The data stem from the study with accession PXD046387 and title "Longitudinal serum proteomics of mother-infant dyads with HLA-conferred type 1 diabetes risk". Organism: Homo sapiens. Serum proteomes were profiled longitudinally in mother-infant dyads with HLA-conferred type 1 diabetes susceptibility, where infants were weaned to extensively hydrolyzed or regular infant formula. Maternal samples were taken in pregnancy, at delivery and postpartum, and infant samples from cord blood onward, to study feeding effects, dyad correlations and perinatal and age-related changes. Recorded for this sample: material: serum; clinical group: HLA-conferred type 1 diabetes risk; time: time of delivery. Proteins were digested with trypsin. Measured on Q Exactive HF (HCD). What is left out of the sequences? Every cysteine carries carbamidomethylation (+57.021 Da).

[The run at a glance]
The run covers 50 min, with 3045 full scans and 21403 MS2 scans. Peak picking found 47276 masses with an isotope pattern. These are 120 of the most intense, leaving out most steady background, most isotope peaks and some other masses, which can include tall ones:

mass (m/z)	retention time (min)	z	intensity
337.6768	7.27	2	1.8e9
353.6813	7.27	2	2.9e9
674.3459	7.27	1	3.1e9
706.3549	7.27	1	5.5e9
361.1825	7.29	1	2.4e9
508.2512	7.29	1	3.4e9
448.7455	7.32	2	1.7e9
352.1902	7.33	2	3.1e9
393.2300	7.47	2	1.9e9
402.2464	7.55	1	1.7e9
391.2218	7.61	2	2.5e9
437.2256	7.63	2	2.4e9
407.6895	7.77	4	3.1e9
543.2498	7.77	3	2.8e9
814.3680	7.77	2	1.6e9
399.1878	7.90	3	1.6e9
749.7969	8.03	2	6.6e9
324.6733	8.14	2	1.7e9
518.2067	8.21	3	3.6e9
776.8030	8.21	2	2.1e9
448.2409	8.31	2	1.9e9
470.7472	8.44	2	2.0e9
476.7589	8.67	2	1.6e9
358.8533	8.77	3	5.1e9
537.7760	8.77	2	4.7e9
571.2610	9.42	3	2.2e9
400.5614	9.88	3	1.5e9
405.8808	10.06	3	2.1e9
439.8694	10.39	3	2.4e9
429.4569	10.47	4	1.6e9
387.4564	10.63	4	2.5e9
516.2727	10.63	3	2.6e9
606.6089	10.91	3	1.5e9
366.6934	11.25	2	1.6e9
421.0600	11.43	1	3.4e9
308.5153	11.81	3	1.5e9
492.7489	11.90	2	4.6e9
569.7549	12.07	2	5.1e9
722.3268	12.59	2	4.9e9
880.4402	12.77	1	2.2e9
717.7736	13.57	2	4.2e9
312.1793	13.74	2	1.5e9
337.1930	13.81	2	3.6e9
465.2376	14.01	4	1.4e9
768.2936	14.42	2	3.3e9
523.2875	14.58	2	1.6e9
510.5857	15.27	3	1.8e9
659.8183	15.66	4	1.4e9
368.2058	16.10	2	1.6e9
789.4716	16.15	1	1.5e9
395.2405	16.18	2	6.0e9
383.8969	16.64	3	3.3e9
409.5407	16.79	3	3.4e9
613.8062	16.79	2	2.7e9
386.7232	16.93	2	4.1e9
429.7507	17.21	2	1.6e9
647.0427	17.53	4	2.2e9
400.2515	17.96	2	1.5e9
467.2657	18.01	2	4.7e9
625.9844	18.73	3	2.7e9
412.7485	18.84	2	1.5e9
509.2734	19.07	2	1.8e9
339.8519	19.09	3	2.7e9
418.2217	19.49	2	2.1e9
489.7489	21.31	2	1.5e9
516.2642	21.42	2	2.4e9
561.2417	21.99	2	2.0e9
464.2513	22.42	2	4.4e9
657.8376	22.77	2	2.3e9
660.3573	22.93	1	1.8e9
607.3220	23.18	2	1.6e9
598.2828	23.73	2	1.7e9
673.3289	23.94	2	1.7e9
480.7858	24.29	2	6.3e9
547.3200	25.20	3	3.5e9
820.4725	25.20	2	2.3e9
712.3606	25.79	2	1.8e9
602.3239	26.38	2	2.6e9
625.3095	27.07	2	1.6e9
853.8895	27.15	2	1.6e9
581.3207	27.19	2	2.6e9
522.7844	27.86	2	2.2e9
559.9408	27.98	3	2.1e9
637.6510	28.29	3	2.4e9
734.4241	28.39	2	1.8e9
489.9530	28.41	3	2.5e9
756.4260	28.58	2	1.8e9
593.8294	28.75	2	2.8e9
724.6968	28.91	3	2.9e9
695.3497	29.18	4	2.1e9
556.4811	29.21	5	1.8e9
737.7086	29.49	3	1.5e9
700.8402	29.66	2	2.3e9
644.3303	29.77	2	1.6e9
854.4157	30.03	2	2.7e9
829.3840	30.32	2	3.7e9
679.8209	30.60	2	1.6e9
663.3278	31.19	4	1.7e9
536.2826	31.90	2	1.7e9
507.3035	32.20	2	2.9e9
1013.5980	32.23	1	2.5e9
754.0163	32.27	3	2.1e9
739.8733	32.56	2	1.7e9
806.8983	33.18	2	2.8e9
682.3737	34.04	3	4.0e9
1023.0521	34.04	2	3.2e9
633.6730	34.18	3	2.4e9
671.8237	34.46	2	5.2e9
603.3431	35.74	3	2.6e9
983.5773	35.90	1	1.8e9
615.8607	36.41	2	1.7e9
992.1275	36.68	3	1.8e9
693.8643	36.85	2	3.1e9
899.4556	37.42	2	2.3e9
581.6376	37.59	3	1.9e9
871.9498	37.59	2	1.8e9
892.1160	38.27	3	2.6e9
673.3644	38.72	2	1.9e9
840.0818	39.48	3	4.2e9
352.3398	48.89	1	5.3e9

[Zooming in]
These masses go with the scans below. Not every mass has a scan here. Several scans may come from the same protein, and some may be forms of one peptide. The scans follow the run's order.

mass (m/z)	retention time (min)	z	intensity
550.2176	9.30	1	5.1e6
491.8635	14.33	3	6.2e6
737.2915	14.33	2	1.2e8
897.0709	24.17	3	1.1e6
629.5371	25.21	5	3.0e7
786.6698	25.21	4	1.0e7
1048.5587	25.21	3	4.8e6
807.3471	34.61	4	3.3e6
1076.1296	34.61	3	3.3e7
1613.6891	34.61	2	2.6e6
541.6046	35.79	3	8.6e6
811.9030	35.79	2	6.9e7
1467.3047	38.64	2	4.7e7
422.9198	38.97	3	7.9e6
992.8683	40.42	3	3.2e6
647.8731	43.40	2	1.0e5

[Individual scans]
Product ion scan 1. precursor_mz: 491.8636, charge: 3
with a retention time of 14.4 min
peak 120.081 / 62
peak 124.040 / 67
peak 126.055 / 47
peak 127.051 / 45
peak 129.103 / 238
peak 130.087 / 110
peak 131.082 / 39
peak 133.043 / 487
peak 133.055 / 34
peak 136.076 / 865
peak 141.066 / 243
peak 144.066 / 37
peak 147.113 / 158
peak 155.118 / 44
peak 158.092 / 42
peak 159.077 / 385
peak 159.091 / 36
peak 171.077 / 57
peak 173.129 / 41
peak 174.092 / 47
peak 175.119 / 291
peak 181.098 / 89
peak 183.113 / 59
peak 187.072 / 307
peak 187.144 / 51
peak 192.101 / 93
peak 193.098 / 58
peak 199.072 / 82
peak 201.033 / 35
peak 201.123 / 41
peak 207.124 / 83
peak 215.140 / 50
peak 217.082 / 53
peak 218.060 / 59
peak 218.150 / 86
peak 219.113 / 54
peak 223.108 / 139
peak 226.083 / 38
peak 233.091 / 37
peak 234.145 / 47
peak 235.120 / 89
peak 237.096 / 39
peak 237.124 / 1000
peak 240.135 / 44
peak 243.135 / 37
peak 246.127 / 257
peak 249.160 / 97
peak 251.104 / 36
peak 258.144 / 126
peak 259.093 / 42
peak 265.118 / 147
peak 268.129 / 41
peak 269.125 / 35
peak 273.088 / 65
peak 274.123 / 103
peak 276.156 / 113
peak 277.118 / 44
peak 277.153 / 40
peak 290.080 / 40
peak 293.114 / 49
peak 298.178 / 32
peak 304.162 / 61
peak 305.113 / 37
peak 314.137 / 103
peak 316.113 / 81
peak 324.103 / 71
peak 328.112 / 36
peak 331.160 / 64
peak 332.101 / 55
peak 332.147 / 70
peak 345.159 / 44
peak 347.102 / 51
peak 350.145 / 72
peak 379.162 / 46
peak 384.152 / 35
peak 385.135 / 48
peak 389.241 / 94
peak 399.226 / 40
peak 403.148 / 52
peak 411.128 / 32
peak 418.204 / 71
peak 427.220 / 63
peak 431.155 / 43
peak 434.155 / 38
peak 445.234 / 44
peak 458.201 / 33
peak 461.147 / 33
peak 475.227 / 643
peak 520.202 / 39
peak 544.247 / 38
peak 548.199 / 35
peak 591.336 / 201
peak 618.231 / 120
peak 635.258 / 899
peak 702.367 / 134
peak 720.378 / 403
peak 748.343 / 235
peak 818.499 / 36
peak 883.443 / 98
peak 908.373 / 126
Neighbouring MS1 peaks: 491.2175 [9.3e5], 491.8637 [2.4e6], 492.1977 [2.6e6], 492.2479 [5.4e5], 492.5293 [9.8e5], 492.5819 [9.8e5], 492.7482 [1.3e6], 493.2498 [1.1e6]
Likeliest peptide: GEESYCICGNER (0.99)
Protein: Pregnancy zone protein (PZP, P20742)
Labelled peaks:
175.119,y_1
304.162,y_2
418.204,y_3
475.227,y_4
635.258,y_5
748.343,y_6
908.373,y_7
187.072,b_2
316.113,b_3
403.148,b_4
158.092,y_1-NH3
458.201,y_4-NH3
618.231,y_5-NH3
385.135,b_4-H2O
548.199,b_5-H2O
159.077,a_2
332.101,int(CGN)
434.155,int(CIC)
461.147,int(CGNE)
133.043,immonium C(cam)
136.076,immonium Y
Likely interfering peptide: TYETTLEK [z=2] - y_1 147.113, b_2 265.118, y_2 276.156, y_3 389.241, y_5 591.336, y_6 720.378, y_7 883.443

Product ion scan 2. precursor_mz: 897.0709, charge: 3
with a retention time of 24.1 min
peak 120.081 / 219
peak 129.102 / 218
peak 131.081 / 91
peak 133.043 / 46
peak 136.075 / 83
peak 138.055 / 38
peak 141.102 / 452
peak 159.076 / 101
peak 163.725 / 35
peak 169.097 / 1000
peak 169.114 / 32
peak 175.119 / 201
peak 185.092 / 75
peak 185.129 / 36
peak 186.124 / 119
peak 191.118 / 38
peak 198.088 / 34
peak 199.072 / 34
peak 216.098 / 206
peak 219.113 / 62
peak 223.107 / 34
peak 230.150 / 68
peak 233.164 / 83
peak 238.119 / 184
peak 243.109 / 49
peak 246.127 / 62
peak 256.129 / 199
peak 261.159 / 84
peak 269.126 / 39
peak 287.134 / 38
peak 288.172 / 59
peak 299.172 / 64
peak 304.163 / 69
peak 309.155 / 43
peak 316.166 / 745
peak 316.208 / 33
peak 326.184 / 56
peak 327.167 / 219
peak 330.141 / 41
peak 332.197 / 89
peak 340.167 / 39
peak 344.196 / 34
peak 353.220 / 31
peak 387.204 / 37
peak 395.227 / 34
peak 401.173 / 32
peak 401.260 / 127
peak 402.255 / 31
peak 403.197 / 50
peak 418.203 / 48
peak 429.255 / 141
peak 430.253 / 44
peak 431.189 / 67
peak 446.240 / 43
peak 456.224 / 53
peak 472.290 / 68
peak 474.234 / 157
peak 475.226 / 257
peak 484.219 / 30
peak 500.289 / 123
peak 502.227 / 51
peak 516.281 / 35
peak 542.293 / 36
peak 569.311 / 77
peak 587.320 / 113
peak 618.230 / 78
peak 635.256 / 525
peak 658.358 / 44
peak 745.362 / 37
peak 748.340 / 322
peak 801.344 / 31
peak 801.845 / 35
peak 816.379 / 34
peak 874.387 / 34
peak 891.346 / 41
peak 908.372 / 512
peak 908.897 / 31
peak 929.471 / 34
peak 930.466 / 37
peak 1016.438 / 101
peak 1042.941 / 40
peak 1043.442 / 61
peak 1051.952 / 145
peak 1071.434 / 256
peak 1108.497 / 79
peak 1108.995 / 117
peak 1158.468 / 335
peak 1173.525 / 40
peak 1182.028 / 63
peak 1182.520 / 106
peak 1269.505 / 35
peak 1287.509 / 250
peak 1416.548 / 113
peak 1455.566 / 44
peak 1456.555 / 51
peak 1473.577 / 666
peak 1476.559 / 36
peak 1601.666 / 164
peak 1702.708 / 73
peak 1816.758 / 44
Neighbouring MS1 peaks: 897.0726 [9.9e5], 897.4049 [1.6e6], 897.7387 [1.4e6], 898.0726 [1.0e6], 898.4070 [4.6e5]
Compared with scan 1, the neutral mass is about 1215.62 Da heavier. Recurring here: scan 1's y_1, y_2, y_3, y_4, y_5, y_6 and y_7.
Likeliest peptide: ASPAFLASQNTKGEESYCICGNER (0.99)
Protein: Pregnancy zone protein (PZP, P20742)
Labelled peaks:
175.119,y_1
304.163,y_2
418.203,y_3
475.226,y_4
238.119,y_4^2
635.256,y_5
748.340,y_6
908.372,y_7
1071.434,y_8
1158.468,y_9
1287.509,y_10
1416.548,y_11
1473.577,y_12
1601.666,y_13
801.344,y_13^2
1702.708,y_14
1816.758,y_15
908.897,y_15^2
1016.438,y_17^2
1051.952,y_18^2
1108.497,y_19^2
1182.028,y_20^2
159.076,b_2
256.129,b_3
327.167,b_4
474.234,b_5
587.320,b_6
658.358,b_7
287.134,y_2-NH3
401.173,y_3-NH3
618.230,y_5-NH3
891.346,y_7-NH3
1269.505,y_10-H2O
1455.566,y_12-H2O
1456.555,y_12-NH3
1042.941,y_18-H2O^2
1043.442,y_18-NH3^2
1173.525,y_20-NH3^2
309.155,b_4-H2O
456.224,b_5-H2O
569.311,b_6-H2O
131.081,a_2
299.172,a_4
446.240,a_5
141.102,int(PA-CO)
169.097,int(PA)
185.092,int(SP)
185.129,int(LA)
186.124,int(KG)
191.118,int(AF-CO)
198.088,int(SQ-H2O)
216.098,int(SQ)
219.113,int(AF)
230.150,int(TK)
233.164,int(FL-CO)
243.109,int(QN)
261.159,int(FL)
316.166,int(PAF)
326.184,int(NTK-H2O)
330.141,int(SQN)
332.197,int(AFL)
344.196,int(NTK)
403.197,int(SPAF)
431.189,int(SQNT)
500.289,int(PAFLA)
120.081,immonium F
133.043,immonium C(cam)
136.075,immonium Y
801.845,y_13^2 isotope
1108.995,y_19^2 isotope
1182.520,y_20^2 isotope

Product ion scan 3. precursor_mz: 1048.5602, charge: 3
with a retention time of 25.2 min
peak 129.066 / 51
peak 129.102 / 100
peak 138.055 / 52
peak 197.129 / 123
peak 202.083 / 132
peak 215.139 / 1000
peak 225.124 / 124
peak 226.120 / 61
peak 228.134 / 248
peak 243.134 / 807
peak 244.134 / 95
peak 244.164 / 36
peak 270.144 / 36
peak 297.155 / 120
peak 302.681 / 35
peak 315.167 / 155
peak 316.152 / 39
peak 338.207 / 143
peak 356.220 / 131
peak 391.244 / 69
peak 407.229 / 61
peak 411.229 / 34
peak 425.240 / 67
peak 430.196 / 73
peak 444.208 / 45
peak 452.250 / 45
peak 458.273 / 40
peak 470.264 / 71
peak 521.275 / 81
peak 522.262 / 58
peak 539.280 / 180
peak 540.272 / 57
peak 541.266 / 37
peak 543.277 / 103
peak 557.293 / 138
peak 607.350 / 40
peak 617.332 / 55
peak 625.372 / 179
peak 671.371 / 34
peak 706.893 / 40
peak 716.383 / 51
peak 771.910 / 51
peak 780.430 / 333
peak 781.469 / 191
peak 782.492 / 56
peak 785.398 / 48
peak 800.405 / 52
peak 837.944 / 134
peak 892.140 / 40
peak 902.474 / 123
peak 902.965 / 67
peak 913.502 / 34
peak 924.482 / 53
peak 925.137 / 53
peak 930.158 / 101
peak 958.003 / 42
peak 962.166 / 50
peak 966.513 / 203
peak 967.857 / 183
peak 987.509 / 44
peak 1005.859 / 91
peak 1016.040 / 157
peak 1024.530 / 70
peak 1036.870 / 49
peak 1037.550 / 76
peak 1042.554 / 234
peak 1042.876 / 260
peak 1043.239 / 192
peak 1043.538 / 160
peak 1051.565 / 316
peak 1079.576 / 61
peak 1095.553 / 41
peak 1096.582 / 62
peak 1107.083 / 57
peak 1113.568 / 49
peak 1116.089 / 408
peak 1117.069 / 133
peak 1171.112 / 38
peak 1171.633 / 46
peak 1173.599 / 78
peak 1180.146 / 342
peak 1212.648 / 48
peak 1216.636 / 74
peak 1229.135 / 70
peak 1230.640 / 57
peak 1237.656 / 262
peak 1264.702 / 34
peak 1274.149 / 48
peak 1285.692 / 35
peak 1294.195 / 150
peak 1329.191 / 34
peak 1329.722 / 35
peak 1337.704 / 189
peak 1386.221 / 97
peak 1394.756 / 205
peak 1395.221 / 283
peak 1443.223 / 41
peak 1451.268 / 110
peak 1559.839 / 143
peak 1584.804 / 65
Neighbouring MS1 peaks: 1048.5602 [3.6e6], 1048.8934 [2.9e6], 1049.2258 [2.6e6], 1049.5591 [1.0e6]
Likeliest peptide: EILNSLDKEAVKEDNLVHWERPQRPK (0.99)
Protein: Pregnancy zone protein (PZP, P20742)
Labelled peaks:
244.164,y_2
625.372,y_5
781.469,y_6
391.244,y_6^2
1096.582,y_8
617.332,y_9^2
1559.839,y_12
780.430,y_12^2
837.944,y_13^2
902.474,y_14^2
966.513,y_15^2
1016.040,y_16^2
1051.565,y_17^2
1116.089,y_18^2
1180.146,y_19^2
1237.656,y_20^2
1294.195,y_21^2
1337.704,y_22^2
930.158,y_23^3
1451.268,y_24^2
243.134,b_2
356.220,b_3
470.264,b_4
557.293,b_5
785.398,b_7
913.502,b_8
1042.554,b_9
1113.568,b_10
1212.648,b_11
1584.804,b_14
1024.530,b_18^2
129.102,y_1-H2O
1079.576,y_8-NH3
1216.636,y_9-NH3
771.910,y_12-NH3^2
958.003,y_15-NH3^2
1107.083,y_18-H2O^2
1171.112,y_19-H2O^2
1171.633,y_19-NH3^2
1229.135,y_20-NH3^2
1285.692,y_21-NH3^2
1329.191,y_22-NH3^2
1386.221,y_23-NH3^2
225.124,b_2-H2O
338.207,b_3-H2O
452.250,b_4-H2O
539.280,b_5-H2O
540.272,b_5-NH3
1095.553,b_10-H2O
1173.599,b_20-NH3^2
215.139,a_2
1042.876,parent-NH3^3
202.083,int(NS)
226.120,int(PQ)
228.134,int(LN)
297.155,int(LNS-H2O)
315.167,int(LNS)
316.152,int(SLD)
430.196,int(NSLD)
444.208,int(DKEA)

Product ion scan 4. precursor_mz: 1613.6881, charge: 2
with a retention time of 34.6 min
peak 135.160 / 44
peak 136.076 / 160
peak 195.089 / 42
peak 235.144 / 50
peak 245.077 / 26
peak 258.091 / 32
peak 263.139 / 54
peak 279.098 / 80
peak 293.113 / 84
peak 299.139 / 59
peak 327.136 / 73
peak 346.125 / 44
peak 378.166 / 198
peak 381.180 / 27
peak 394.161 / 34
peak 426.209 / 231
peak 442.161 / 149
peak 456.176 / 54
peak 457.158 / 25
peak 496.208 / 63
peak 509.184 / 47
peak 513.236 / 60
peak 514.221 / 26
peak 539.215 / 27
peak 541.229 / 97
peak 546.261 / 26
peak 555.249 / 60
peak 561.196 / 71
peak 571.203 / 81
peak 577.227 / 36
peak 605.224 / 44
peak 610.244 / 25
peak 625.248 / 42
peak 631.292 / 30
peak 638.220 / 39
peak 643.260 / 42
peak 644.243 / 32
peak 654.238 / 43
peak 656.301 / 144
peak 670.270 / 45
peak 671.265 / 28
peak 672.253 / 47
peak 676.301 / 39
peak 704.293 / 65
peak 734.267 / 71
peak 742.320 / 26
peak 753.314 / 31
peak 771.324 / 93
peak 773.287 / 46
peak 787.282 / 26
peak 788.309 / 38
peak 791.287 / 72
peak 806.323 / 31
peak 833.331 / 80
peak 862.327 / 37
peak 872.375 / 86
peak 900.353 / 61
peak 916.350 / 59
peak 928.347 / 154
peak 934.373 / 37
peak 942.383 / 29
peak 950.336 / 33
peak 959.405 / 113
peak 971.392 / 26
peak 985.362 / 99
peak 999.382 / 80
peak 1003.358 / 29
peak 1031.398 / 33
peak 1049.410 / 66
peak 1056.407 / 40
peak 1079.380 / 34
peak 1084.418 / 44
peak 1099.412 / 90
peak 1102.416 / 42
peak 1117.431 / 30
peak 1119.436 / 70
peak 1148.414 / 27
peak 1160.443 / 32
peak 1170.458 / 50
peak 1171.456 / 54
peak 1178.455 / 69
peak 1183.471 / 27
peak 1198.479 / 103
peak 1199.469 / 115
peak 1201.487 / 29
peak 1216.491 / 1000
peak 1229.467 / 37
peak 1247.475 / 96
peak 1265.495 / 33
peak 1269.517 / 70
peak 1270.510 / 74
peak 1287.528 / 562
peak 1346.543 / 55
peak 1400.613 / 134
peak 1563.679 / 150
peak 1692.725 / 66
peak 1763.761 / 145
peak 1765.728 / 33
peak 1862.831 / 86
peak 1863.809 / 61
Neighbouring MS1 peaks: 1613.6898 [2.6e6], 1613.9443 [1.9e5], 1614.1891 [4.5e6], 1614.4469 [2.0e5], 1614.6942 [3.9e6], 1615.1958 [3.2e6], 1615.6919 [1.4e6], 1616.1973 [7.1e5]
Likeliest peptide: VYDYYETDESVVAEYIAPCSTDTEHGNV (0.99)
Protein: Pregnancy zone protein (PZP, P20742)
Labelled peaks:
426.209,y_4
555.249,y_5
656.301,y_6
771.324,y_7
872.375,y_8
959.405,y_9
1119.436,y_10
1216.491,y_11
1287.528,y_12
1400.613,y_13
1563.679,y_14
1692.725,y_15
1763.761,y_16
1862.831,y_17
263.139,b_2
378.166,b_3
541.229,b_4
704.293,b_5
833.331,b_6
1049.410,b_8
1178.455,b_9
1265.495,b_10
753.314,y_7-H2O
942.383,y_9-NH3
1102.416,y_10-NH3
1198.479,y_11-H2O
1199.469,y_11-NH3
1269.517,y_12-H2O
1270.510,y_12-NH3
1031.398,b_8-H2O
1160.443,b_9-H2O
1247.475,b_10-H2O
1346.543,b_11-H2O
235.144,a_2
513.236,a_4
676.301,a_5
195.089,int(HG)
245.077,int(DE)
258.091,int(PC)
279.098,int(YD)
293.113,int(YE)
299.139,int(YY-CO)
327.136,int(YY)
346.125,int(ETD)
394.161,int(YET)
442.161,int(YDY)
456.176,int(YYE)
509.184,int(YETD)
561.196,int(PCSTD)
571.203,int(DYYE)
605.224,int(YDYY)
136.076,immonium Y

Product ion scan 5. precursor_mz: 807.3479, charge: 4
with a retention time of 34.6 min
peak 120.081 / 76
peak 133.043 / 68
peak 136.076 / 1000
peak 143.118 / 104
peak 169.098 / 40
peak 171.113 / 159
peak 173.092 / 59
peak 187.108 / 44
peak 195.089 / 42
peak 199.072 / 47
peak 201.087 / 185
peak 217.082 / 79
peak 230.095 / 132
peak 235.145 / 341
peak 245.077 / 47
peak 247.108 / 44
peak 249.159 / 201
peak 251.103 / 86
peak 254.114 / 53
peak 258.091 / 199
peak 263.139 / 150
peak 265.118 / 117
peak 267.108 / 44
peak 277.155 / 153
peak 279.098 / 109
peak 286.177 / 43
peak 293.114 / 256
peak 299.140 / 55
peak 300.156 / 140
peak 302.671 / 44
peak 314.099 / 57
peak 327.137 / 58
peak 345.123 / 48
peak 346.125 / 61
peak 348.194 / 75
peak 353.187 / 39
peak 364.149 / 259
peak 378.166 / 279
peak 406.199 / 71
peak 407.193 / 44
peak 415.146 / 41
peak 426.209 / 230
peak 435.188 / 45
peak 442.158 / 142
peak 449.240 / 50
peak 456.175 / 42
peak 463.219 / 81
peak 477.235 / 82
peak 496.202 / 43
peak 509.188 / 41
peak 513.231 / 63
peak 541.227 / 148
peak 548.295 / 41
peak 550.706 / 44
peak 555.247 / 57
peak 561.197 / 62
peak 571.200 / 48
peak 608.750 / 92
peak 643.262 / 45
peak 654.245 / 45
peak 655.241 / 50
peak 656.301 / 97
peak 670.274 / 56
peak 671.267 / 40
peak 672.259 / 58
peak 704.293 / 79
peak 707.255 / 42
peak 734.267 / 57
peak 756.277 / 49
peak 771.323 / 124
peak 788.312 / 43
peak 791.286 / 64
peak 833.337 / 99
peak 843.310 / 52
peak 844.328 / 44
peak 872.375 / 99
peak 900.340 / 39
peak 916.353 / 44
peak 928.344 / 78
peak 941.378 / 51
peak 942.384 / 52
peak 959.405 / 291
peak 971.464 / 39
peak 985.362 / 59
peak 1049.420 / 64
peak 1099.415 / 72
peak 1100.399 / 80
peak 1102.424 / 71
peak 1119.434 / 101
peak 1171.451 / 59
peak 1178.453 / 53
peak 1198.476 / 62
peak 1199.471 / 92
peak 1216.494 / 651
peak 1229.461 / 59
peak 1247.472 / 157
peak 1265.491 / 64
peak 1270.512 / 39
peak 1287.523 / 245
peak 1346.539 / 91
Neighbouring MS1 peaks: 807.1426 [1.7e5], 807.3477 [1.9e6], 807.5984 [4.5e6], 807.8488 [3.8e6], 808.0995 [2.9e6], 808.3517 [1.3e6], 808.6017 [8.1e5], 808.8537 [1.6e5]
Same neutral mass as scan 4, in a different charge state and at about the same time. Shared peaks include scan 4's y_5, y_6, y_7, y_8, y_9, y_10, y_11 and y_12.
Likeliest peptide: VYDYYETDESVVAEYIAPCSTDTEHGNV (0.99)
Protein: Pregnancy zone protein (PZP, P20742)
Labelled peaks:
426.209,y_4
555.247,y_5
656.301,y_6
771.323,y_7
872.375,y_8
959.405,y_9
1119.434,y_10
1216.494,y_11
608.750,y_11^2
1287.523,y_12
263.139,b_2
378.166,b_3
541.227,b_4
704.293,b_5
833.337,b_6
1049.420,b_8
1178.453,b_9
1265.491,b_10
942.384,y_9-NH3
1102.424,y_10-NH3
1198.476,y_11-H2O
1199.471,y_11-NH3
1270.512,y_12-NH3
1247.472,b_10-H2O
1346.539,b_11-H2O
235.145,a_2
513.231,a_4
143.118,int(VA-CO)
169.098,int(AP)
171.113,int(VA)
173.092,int(AE-CO)
187.108,int(SV)
195.089,int(HG)
199.072,int(TD-H2O)
201.087,int(AE)
217.082,int(TD)
230.095,int(PC-CO)
245.077,int(DE)
249.159,int(YI-CO)
251.103,int(YD-CO)
258.091,int(PC)
265.118,int(YE-CO)
267.108,int(EH)
277.155,int(YI)
279.098,int(YD)
286.177,int(SVV)
293.114,int(YE)
299.140,int(YY-CO)
300.156,int(VAE)
327.137,int(YY)
345.123,int(PCS)
346.125,int(ETD)
348.194,int(YIA)
364.149,int(AEY)
406.199,int(EYI)
442.158,int(YDY)
456.175,int(YYE)
463.219,int(VAEY)
477.235,int(AEYI)
509.188,int(YETD)
561.197,int(PCSTD)
571.200,int(DYYE)
133.043,immonium C(cam)
136.076,immonium Y

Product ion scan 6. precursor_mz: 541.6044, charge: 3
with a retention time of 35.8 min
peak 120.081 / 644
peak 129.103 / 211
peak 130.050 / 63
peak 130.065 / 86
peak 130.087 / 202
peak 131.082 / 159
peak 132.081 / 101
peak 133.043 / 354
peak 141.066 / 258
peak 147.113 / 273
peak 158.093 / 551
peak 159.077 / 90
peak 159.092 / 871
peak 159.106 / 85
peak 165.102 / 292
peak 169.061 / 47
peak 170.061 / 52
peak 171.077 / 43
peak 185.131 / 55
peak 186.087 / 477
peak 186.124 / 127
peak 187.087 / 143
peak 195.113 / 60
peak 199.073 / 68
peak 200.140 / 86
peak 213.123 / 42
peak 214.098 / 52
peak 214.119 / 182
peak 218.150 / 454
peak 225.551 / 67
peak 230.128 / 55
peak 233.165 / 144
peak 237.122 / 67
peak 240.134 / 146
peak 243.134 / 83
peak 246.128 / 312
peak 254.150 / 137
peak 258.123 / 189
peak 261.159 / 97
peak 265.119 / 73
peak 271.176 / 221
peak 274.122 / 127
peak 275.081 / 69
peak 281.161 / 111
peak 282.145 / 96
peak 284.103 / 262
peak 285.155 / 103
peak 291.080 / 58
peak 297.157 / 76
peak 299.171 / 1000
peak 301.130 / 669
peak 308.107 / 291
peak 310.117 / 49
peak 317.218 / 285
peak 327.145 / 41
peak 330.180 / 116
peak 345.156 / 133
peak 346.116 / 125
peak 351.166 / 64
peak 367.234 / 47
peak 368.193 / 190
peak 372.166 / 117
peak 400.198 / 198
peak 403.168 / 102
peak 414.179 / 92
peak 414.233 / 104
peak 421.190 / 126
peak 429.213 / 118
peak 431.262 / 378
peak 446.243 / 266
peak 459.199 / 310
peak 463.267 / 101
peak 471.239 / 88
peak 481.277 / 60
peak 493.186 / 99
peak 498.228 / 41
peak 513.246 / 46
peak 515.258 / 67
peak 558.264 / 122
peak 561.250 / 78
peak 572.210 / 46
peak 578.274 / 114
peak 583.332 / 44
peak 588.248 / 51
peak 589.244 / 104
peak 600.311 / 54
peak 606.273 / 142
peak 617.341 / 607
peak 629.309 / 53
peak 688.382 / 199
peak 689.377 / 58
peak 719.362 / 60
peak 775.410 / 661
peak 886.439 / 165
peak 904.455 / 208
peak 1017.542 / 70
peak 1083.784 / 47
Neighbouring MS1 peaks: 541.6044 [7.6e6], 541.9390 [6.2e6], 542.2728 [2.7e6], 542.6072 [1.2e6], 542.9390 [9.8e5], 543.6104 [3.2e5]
Likeliest peptide: NALFCLESAWNVAK (0.99)
Protein: Pregnancy zone protein (PZP, P20742)
Labelled peaks:
147.113,y_1
218.150,y_2
317.218,y_3
431.262,y_4
617.341,y_5
688.382,y_6
775.410,y_7
904.455,y_8
1017.542,y_9
186.087,b_2
299.171,b_3
446.243,b_4
606.273,b_5
719.362,b_6
129.103,y_1-H2O
130.087,y_1-NH3
200.140,y_2-H2O
414.233,y_4-NH3
600.311,y_5-NH3
886.439,y_8-H2O
169.061,b_2-NH3
281.161,b_3-H2O
282.145,b_3-NH3
429.213,b_4-NH3
589.244,b_5-NH3
158.093,a_2
271.176,a_3
578.274,a_5
131.082,int(SA-CO)
141.066,int(SA-H2O)
159.077,int(SA)
185.131,int(AL)
186.124,int(NV-CO)
214.119,int(NV)
230.128,int(AW-CO)
233.165,int(LF-CO)
243.134,int(LE)
246.128,int(CL-CO)
258.123,int(AW)
261.159,int(LF)
274.122,int(CL)
285.155,int(NVA)
301.130,int(WN)
308.107,int(FC)
327.145,int(SAW-H2O)
345.156,int(SAW)
372.166,int(AWN)
400.198,int(WNV)
403.168,int(CLE)
421.190,int(LFC)
459.199,int(SAWN)
471.239,int(AWNV)
120.081,immonium F
133.043,immonium C(cam)
159.092,immonium W

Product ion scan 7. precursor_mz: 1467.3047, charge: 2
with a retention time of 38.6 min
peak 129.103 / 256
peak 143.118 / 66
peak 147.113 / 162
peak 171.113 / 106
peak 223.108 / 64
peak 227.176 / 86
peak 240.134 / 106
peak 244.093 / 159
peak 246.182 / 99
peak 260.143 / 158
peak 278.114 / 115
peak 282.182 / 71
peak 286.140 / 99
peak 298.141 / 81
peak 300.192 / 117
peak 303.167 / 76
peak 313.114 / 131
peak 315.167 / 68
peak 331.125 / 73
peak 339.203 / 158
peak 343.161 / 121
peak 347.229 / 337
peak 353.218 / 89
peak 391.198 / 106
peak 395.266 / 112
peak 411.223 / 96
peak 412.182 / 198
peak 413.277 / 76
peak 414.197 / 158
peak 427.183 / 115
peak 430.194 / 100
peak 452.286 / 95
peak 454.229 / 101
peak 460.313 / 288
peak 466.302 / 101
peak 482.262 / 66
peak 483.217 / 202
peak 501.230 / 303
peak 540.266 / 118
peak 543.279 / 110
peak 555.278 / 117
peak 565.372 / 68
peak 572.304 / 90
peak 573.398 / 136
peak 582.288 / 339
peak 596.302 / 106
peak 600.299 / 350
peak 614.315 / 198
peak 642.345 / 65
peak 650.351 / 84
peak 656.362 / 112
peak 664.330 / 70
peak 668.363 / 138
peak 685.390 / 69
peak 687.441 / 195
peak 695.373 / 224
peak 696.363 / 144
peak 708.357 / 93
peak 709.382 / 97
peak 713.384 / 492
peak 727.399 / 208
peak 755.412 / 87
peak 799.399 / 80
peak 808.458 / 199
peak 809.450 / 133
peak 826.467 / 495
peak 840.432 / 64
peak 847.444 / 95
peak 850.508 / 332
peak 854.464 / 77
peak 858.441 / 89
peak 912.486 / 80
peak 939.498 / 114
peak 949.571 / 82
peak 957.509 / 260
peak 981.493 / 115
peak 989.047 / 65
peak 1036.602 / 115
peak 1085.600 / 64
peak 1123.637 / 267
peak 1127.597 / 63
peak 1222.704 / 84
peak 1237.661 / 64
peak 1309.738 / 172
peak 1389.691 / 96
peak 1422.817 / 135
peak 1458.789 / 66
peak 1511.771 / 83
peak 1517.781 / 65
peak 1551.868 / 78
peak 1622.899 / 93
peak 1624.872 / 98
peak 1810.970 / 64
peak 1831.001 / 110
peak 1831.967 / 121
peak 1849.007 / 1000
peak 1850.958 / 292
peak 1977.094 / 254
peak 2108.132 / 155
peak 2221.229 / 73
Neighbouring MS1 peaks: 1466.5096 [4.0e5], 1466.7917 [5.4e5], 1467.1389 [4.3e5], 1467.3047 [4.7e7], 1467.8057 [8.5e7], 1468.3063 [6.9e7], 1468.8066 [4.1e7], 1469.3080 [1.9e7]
Likeliest peptide: AVDQSVLLMKPEAELSVSSVYNLLTVK (0.99)
Protein: Pregnancy zone protein (PZP, P20742)
Labelled peaks:
147.113,y_1
246.182,y_2
347.229,y_3
460.313,y_4
573.398,y_5
687.441,y_6
850.508,y_7
949.571,y_8
1036.602,y_9
1123.637,y_10
1222.704,y_11
1309.738,y_12
1422.817,y_13
1551.868,y_14
1622.899,y_15
1849.007,y_17
1977.094,y_18
989.047,y_18^2
2108.132,y_19
2221.229,y_20
171.113,b_2
286.140,b_3
414.197,b_4
501.230,b_5
600.299,b_6
713.384,b_7
826.467,b_8
957.509,b_9
1085.600,b_10
1511.771,b_14
1624.872,b_15
1810.970,b_17
129.103,y_1-H2O
1831.001,y_17-H2O
1831.967,y_17-NH3
483.217,b_5-H2O
582.288,b_6-H2O
695.373,b_7-H2O
696.363,b_7-NH3
808.458,b_8-H2O
939.498,b_9-H2O
847.444,b_16-H2O^2
143.118,a_2
572.304,a_6
685.390,a_7
1458.789,parent-NH3^2
227.176,int(LL)
244.093,int(DQ)
260.143,int(MK)
278.114,int(YN)
282.182,int(SVL-H2O)
298.141,int(PEA)
300.192,int(SVL)
313.114,int(DQS-H2O)
315.167,int(QSV)
331.125,int(DQS)
343.161,int(VDQ)
391.198,int(YNL)
413.277,int(SVLL)
427.183,int(PEAE)
430.194,int(VDQS)
540.266,int(PEAEL)

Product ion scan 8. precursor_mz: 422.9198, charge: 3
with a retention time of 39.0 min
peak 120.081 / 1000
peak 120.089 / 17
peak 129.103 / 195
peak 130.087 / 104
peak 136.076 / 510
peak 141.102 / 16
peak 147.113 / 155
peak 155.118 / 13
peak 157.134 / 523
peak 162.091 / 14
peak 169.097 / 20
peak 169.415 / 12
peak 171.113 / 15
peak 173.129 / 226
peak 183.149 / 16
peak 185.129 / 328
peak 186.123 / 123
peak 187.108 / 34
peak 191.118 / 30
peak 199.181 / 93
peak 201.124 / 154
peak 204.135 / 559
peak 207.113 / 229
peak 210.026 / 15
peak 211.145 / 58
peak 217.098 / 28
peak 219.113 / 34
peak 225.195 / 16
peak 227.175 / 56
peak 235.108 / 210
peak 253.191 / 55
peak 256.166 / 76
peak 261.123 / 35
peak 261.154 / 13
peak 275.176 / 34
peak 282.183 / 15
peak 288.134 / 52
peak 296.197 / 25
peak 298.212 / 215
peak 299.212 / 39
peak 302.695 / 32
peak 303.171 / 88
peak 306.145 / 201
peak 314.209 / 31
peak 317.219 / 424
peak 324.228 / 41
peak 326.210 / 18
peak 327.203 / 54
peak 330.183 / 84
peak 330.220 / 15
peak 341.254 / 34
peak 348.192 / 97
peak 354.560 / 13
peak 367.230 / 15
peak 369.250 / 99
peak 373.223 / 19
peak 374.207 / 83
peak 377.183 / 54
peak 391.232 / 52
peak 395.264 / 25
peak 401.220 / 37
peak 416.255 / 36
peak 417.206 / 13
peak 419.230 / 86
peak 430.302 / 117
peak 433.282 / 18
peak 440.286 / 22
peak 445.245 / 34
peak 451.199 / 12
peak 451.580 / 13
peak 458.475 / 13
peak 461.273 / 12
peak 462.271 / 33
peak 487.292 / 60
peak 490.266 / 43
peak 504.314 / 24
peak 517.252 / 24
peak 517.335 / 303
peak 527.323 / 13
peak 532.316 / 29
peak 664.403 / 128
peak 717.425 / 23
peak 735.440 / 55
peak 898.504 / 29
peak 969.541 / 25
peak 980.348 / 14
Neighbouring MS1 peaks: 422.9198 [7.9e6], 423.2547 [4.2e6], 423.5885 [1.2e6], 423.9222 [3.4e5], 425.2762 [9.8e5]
Likeliest peptide: ALLAYAFSLLGK (0.99)
Protein: Pregnancy zone protein (PZP, P20742)
Labelled peaks:
147.113,y_1
204.135,y_2
317.219,y_3
430.302,y_4
517.335,y_5
664.403,y_6
735.440,y_7
898.504,y_8
969.541,y_9
185.129,b_2
298.212,b_3
369.250,b_4
532.316,b_5
129.103,y_1-H2O
130.087,y_1-NH3
186.123,y_2-H2O
187.108,y_2-NH3
717.425,y_7-H2O
157.134,a_2
341.254,a_4
171.113,int(LG)
173.129,int(SL-CO)
191.118,int(AF-CO)
199.181,int(LL-CO)
201.124,int(SL)
207.113,int(AY-CO)
219.113,int(AF)
227.175,int(LL)
235.108,int(AY)
296.197,int(SLL-H2O)
306.145,int(AYA)
314.209,int(SLL)
348.192,int(LAY)
419.230,int(LAYA)
461.273,int(LLAY)
120.081,immonium F
136.076,immonium Y

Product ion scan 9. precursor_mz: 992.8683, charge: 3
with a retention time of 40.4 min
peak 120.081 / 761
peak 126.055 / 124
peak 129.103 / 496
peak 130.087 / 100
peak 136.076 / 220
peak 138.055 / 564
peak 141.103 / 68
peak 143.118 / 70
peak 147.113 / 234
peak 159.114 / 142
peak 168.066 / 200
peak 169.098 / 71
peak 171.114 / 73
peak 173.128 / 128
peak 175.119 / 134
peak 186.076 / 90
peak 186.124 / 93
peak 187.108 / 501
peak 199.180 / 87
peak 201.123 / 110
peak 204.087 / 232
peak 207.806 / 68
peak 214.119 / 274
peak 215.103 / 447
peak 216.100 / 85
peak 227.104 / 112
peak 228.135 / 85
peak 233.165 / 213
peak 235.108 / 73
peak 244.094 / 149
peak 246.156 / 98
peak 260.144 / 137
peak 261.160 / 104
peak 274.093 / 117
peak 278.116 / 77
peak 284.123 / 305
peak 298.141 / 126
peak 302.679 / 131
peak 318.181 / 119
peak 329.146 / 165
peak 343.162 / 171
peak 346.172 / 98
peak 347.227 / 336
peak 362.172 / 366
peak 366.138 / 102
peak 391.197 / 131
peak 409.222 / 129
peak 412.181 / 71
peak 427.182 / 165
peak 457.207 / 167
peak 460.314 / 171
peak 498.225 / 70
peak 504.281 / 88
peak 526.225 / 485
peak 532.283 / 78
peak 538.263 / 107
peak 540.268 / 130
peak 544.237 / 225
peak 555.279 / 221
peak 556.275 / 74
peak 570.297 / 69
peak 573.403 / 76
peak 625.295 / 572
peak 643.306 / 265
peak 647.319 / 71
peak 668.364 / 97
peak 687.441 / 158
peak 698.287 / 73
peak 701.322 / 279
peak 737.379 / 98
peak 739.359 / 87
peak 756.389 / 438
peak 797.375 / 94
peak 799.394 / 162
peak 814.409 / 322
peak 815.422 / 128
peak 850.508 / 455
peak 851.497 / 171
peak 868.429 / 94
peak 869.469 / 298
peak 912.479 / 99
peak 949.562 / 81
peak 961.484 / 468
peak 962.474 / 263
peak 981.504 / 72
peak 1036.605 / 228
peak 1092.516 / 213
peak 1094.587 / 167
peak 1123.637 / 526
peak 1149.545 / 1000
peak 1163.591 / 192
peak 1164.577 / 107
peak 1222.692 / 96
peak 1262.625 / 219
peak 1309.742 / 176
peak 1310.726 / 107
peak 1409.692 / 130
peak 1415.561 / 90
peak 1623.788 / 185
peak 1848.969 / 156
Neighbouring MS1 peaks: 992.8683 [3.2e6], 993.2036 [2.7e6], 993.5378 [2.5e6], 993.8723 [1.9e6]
Relative to scan 7, this peptide measures about 42.99 Da heavier. Shared peaks include scan 7's y_3, y_4, y_5, y_6, y_7, y_9, y_10 and y_12. Moved by the same mass: scan 7's b_7 to 756.389, b_8 to 869.469.
Likeliest peptide: (carb)-AVDQSVLLMKPEAELSVSSVYNLLTVK (0.90)
Protein: Pregnancy zone protein (PZP, P20742)
Labelled peaks:
147.113,y_1
347.227,y_3
460.314,y_4
573.403,y_5
687.441,y_6
850.508,y_7
1036.605,y_9
1123.637,y_10
1309.742,y_12
214.119,b_2
329.146,b_3
457.207,b_4
544.237,b_5
643.306,b_6
756.389,b_7
869.469,b_8
129.103,y_1-H2O
130.087,y_1-NH3
526.225,b_5-H2O
625.295,b_6-H2O
739.359,b_7-NH3
186.124,a_2
298.141,int(PEA)
343.162,int(VDQ)
391.197,int(YNL)
427.182,int(PEAE)
504.281,int(YNLL)
540.268,int(PEAEL)
136.076,immonium Y

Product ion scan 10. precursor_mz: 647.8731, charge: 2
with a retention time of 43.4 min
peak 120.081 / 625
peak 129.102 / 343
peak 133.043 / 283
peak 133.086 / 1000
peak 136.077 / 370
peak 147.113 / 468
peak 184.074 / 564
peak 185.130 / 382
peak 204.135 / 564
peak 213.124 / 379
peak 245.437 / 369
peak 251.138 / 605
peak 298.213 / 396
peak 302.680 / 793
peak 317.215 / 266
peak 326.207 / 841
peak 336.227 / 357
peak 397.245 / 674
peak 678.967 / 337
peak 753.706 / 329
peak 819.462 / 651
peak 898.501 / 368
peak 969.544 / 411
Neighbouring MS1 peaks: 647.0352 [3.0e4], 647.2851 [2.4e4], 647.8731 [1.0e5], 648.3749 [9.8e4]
Compared with scan 8, this peptide measures about 27.99 Da heavier. Shared peaks include that scan's y_1, y_2, y_3, y_8 and y_9. Moved by the same mass: that scan's b_2 to 213.124, b_3 to 326.207, b_4 to 397.245.
Likeliest peptide: (fo)-ALLAYAFSLLGK (0.90)
Protein: Pregnancy zone protein (PZP, P20742)
Labelled peaks:
147.113,y_1
204.135,y_2
317.215,y_3
898.501,y_8
969.544,y_9
213.124,b_2
326.207,b_3
397.245,b_4
129.102,y_1-H2O
185.130,a_2
298.213,a_3
120.081,immonium F
136.077,immonium Y

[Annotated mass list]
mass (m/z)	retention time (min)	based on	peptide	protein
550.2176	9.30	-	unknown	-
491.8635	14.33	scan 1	GEESYCICGNER	PZP
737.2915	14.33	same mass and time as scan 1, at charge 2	GEESYCICGNER	PZP
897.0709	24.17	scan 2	ASPAFLASQNTKGEESYCICGNER	PZP
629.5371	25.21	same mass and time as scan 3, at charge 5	EILNSLDKEAVKEDNLVHWERPQRPK	PZP
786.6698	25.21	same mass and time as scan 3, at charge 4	EILNSLDKEAVKEDNLVHWERPQRPK	PZP
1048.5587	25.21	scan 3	EILNSLDKEAVKEDNLVHWERPQRPK	PZP
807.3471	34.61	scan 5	VYDYYETDESVVAEYIAPCSTDTEHGNV	PZP
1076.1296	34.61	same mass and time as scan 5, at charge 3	VYDYYETDESVVAEYIAPCSTDTEHGNV	PZP
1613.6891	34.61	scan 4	VYDYYETDESVVAEYIAPCSTDTEHGNV	PZP
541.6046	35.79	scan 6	NALFCLESAWNVAK	PZP
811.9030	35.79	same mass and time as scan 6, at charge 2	NALFCLESAWNVAK	PZP
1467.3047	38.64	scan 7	AVDQSVLLMKPEAELSVSSVYNLLTVK	PZP
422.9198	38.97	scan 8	ALLAYAFSLLGK	PZP
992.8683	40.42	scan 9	(carb)-AVDQSVLLMKPEAELSVSSVYNLLTVK	PZP
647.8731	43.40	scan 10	(fo)-ALLAYAFSLLGK	PZP

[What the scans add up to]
- Scans 1, 2, 3, 4, 5, 6, 7, 8, 9 and 10: 7 peptides of Pregnancy zone protein (PZP, P20742). These scans cover residues 595-621, 836-859, 1129-1142, 1154-1165, 1171-1196 and 1455-1482 of its 1482 residues.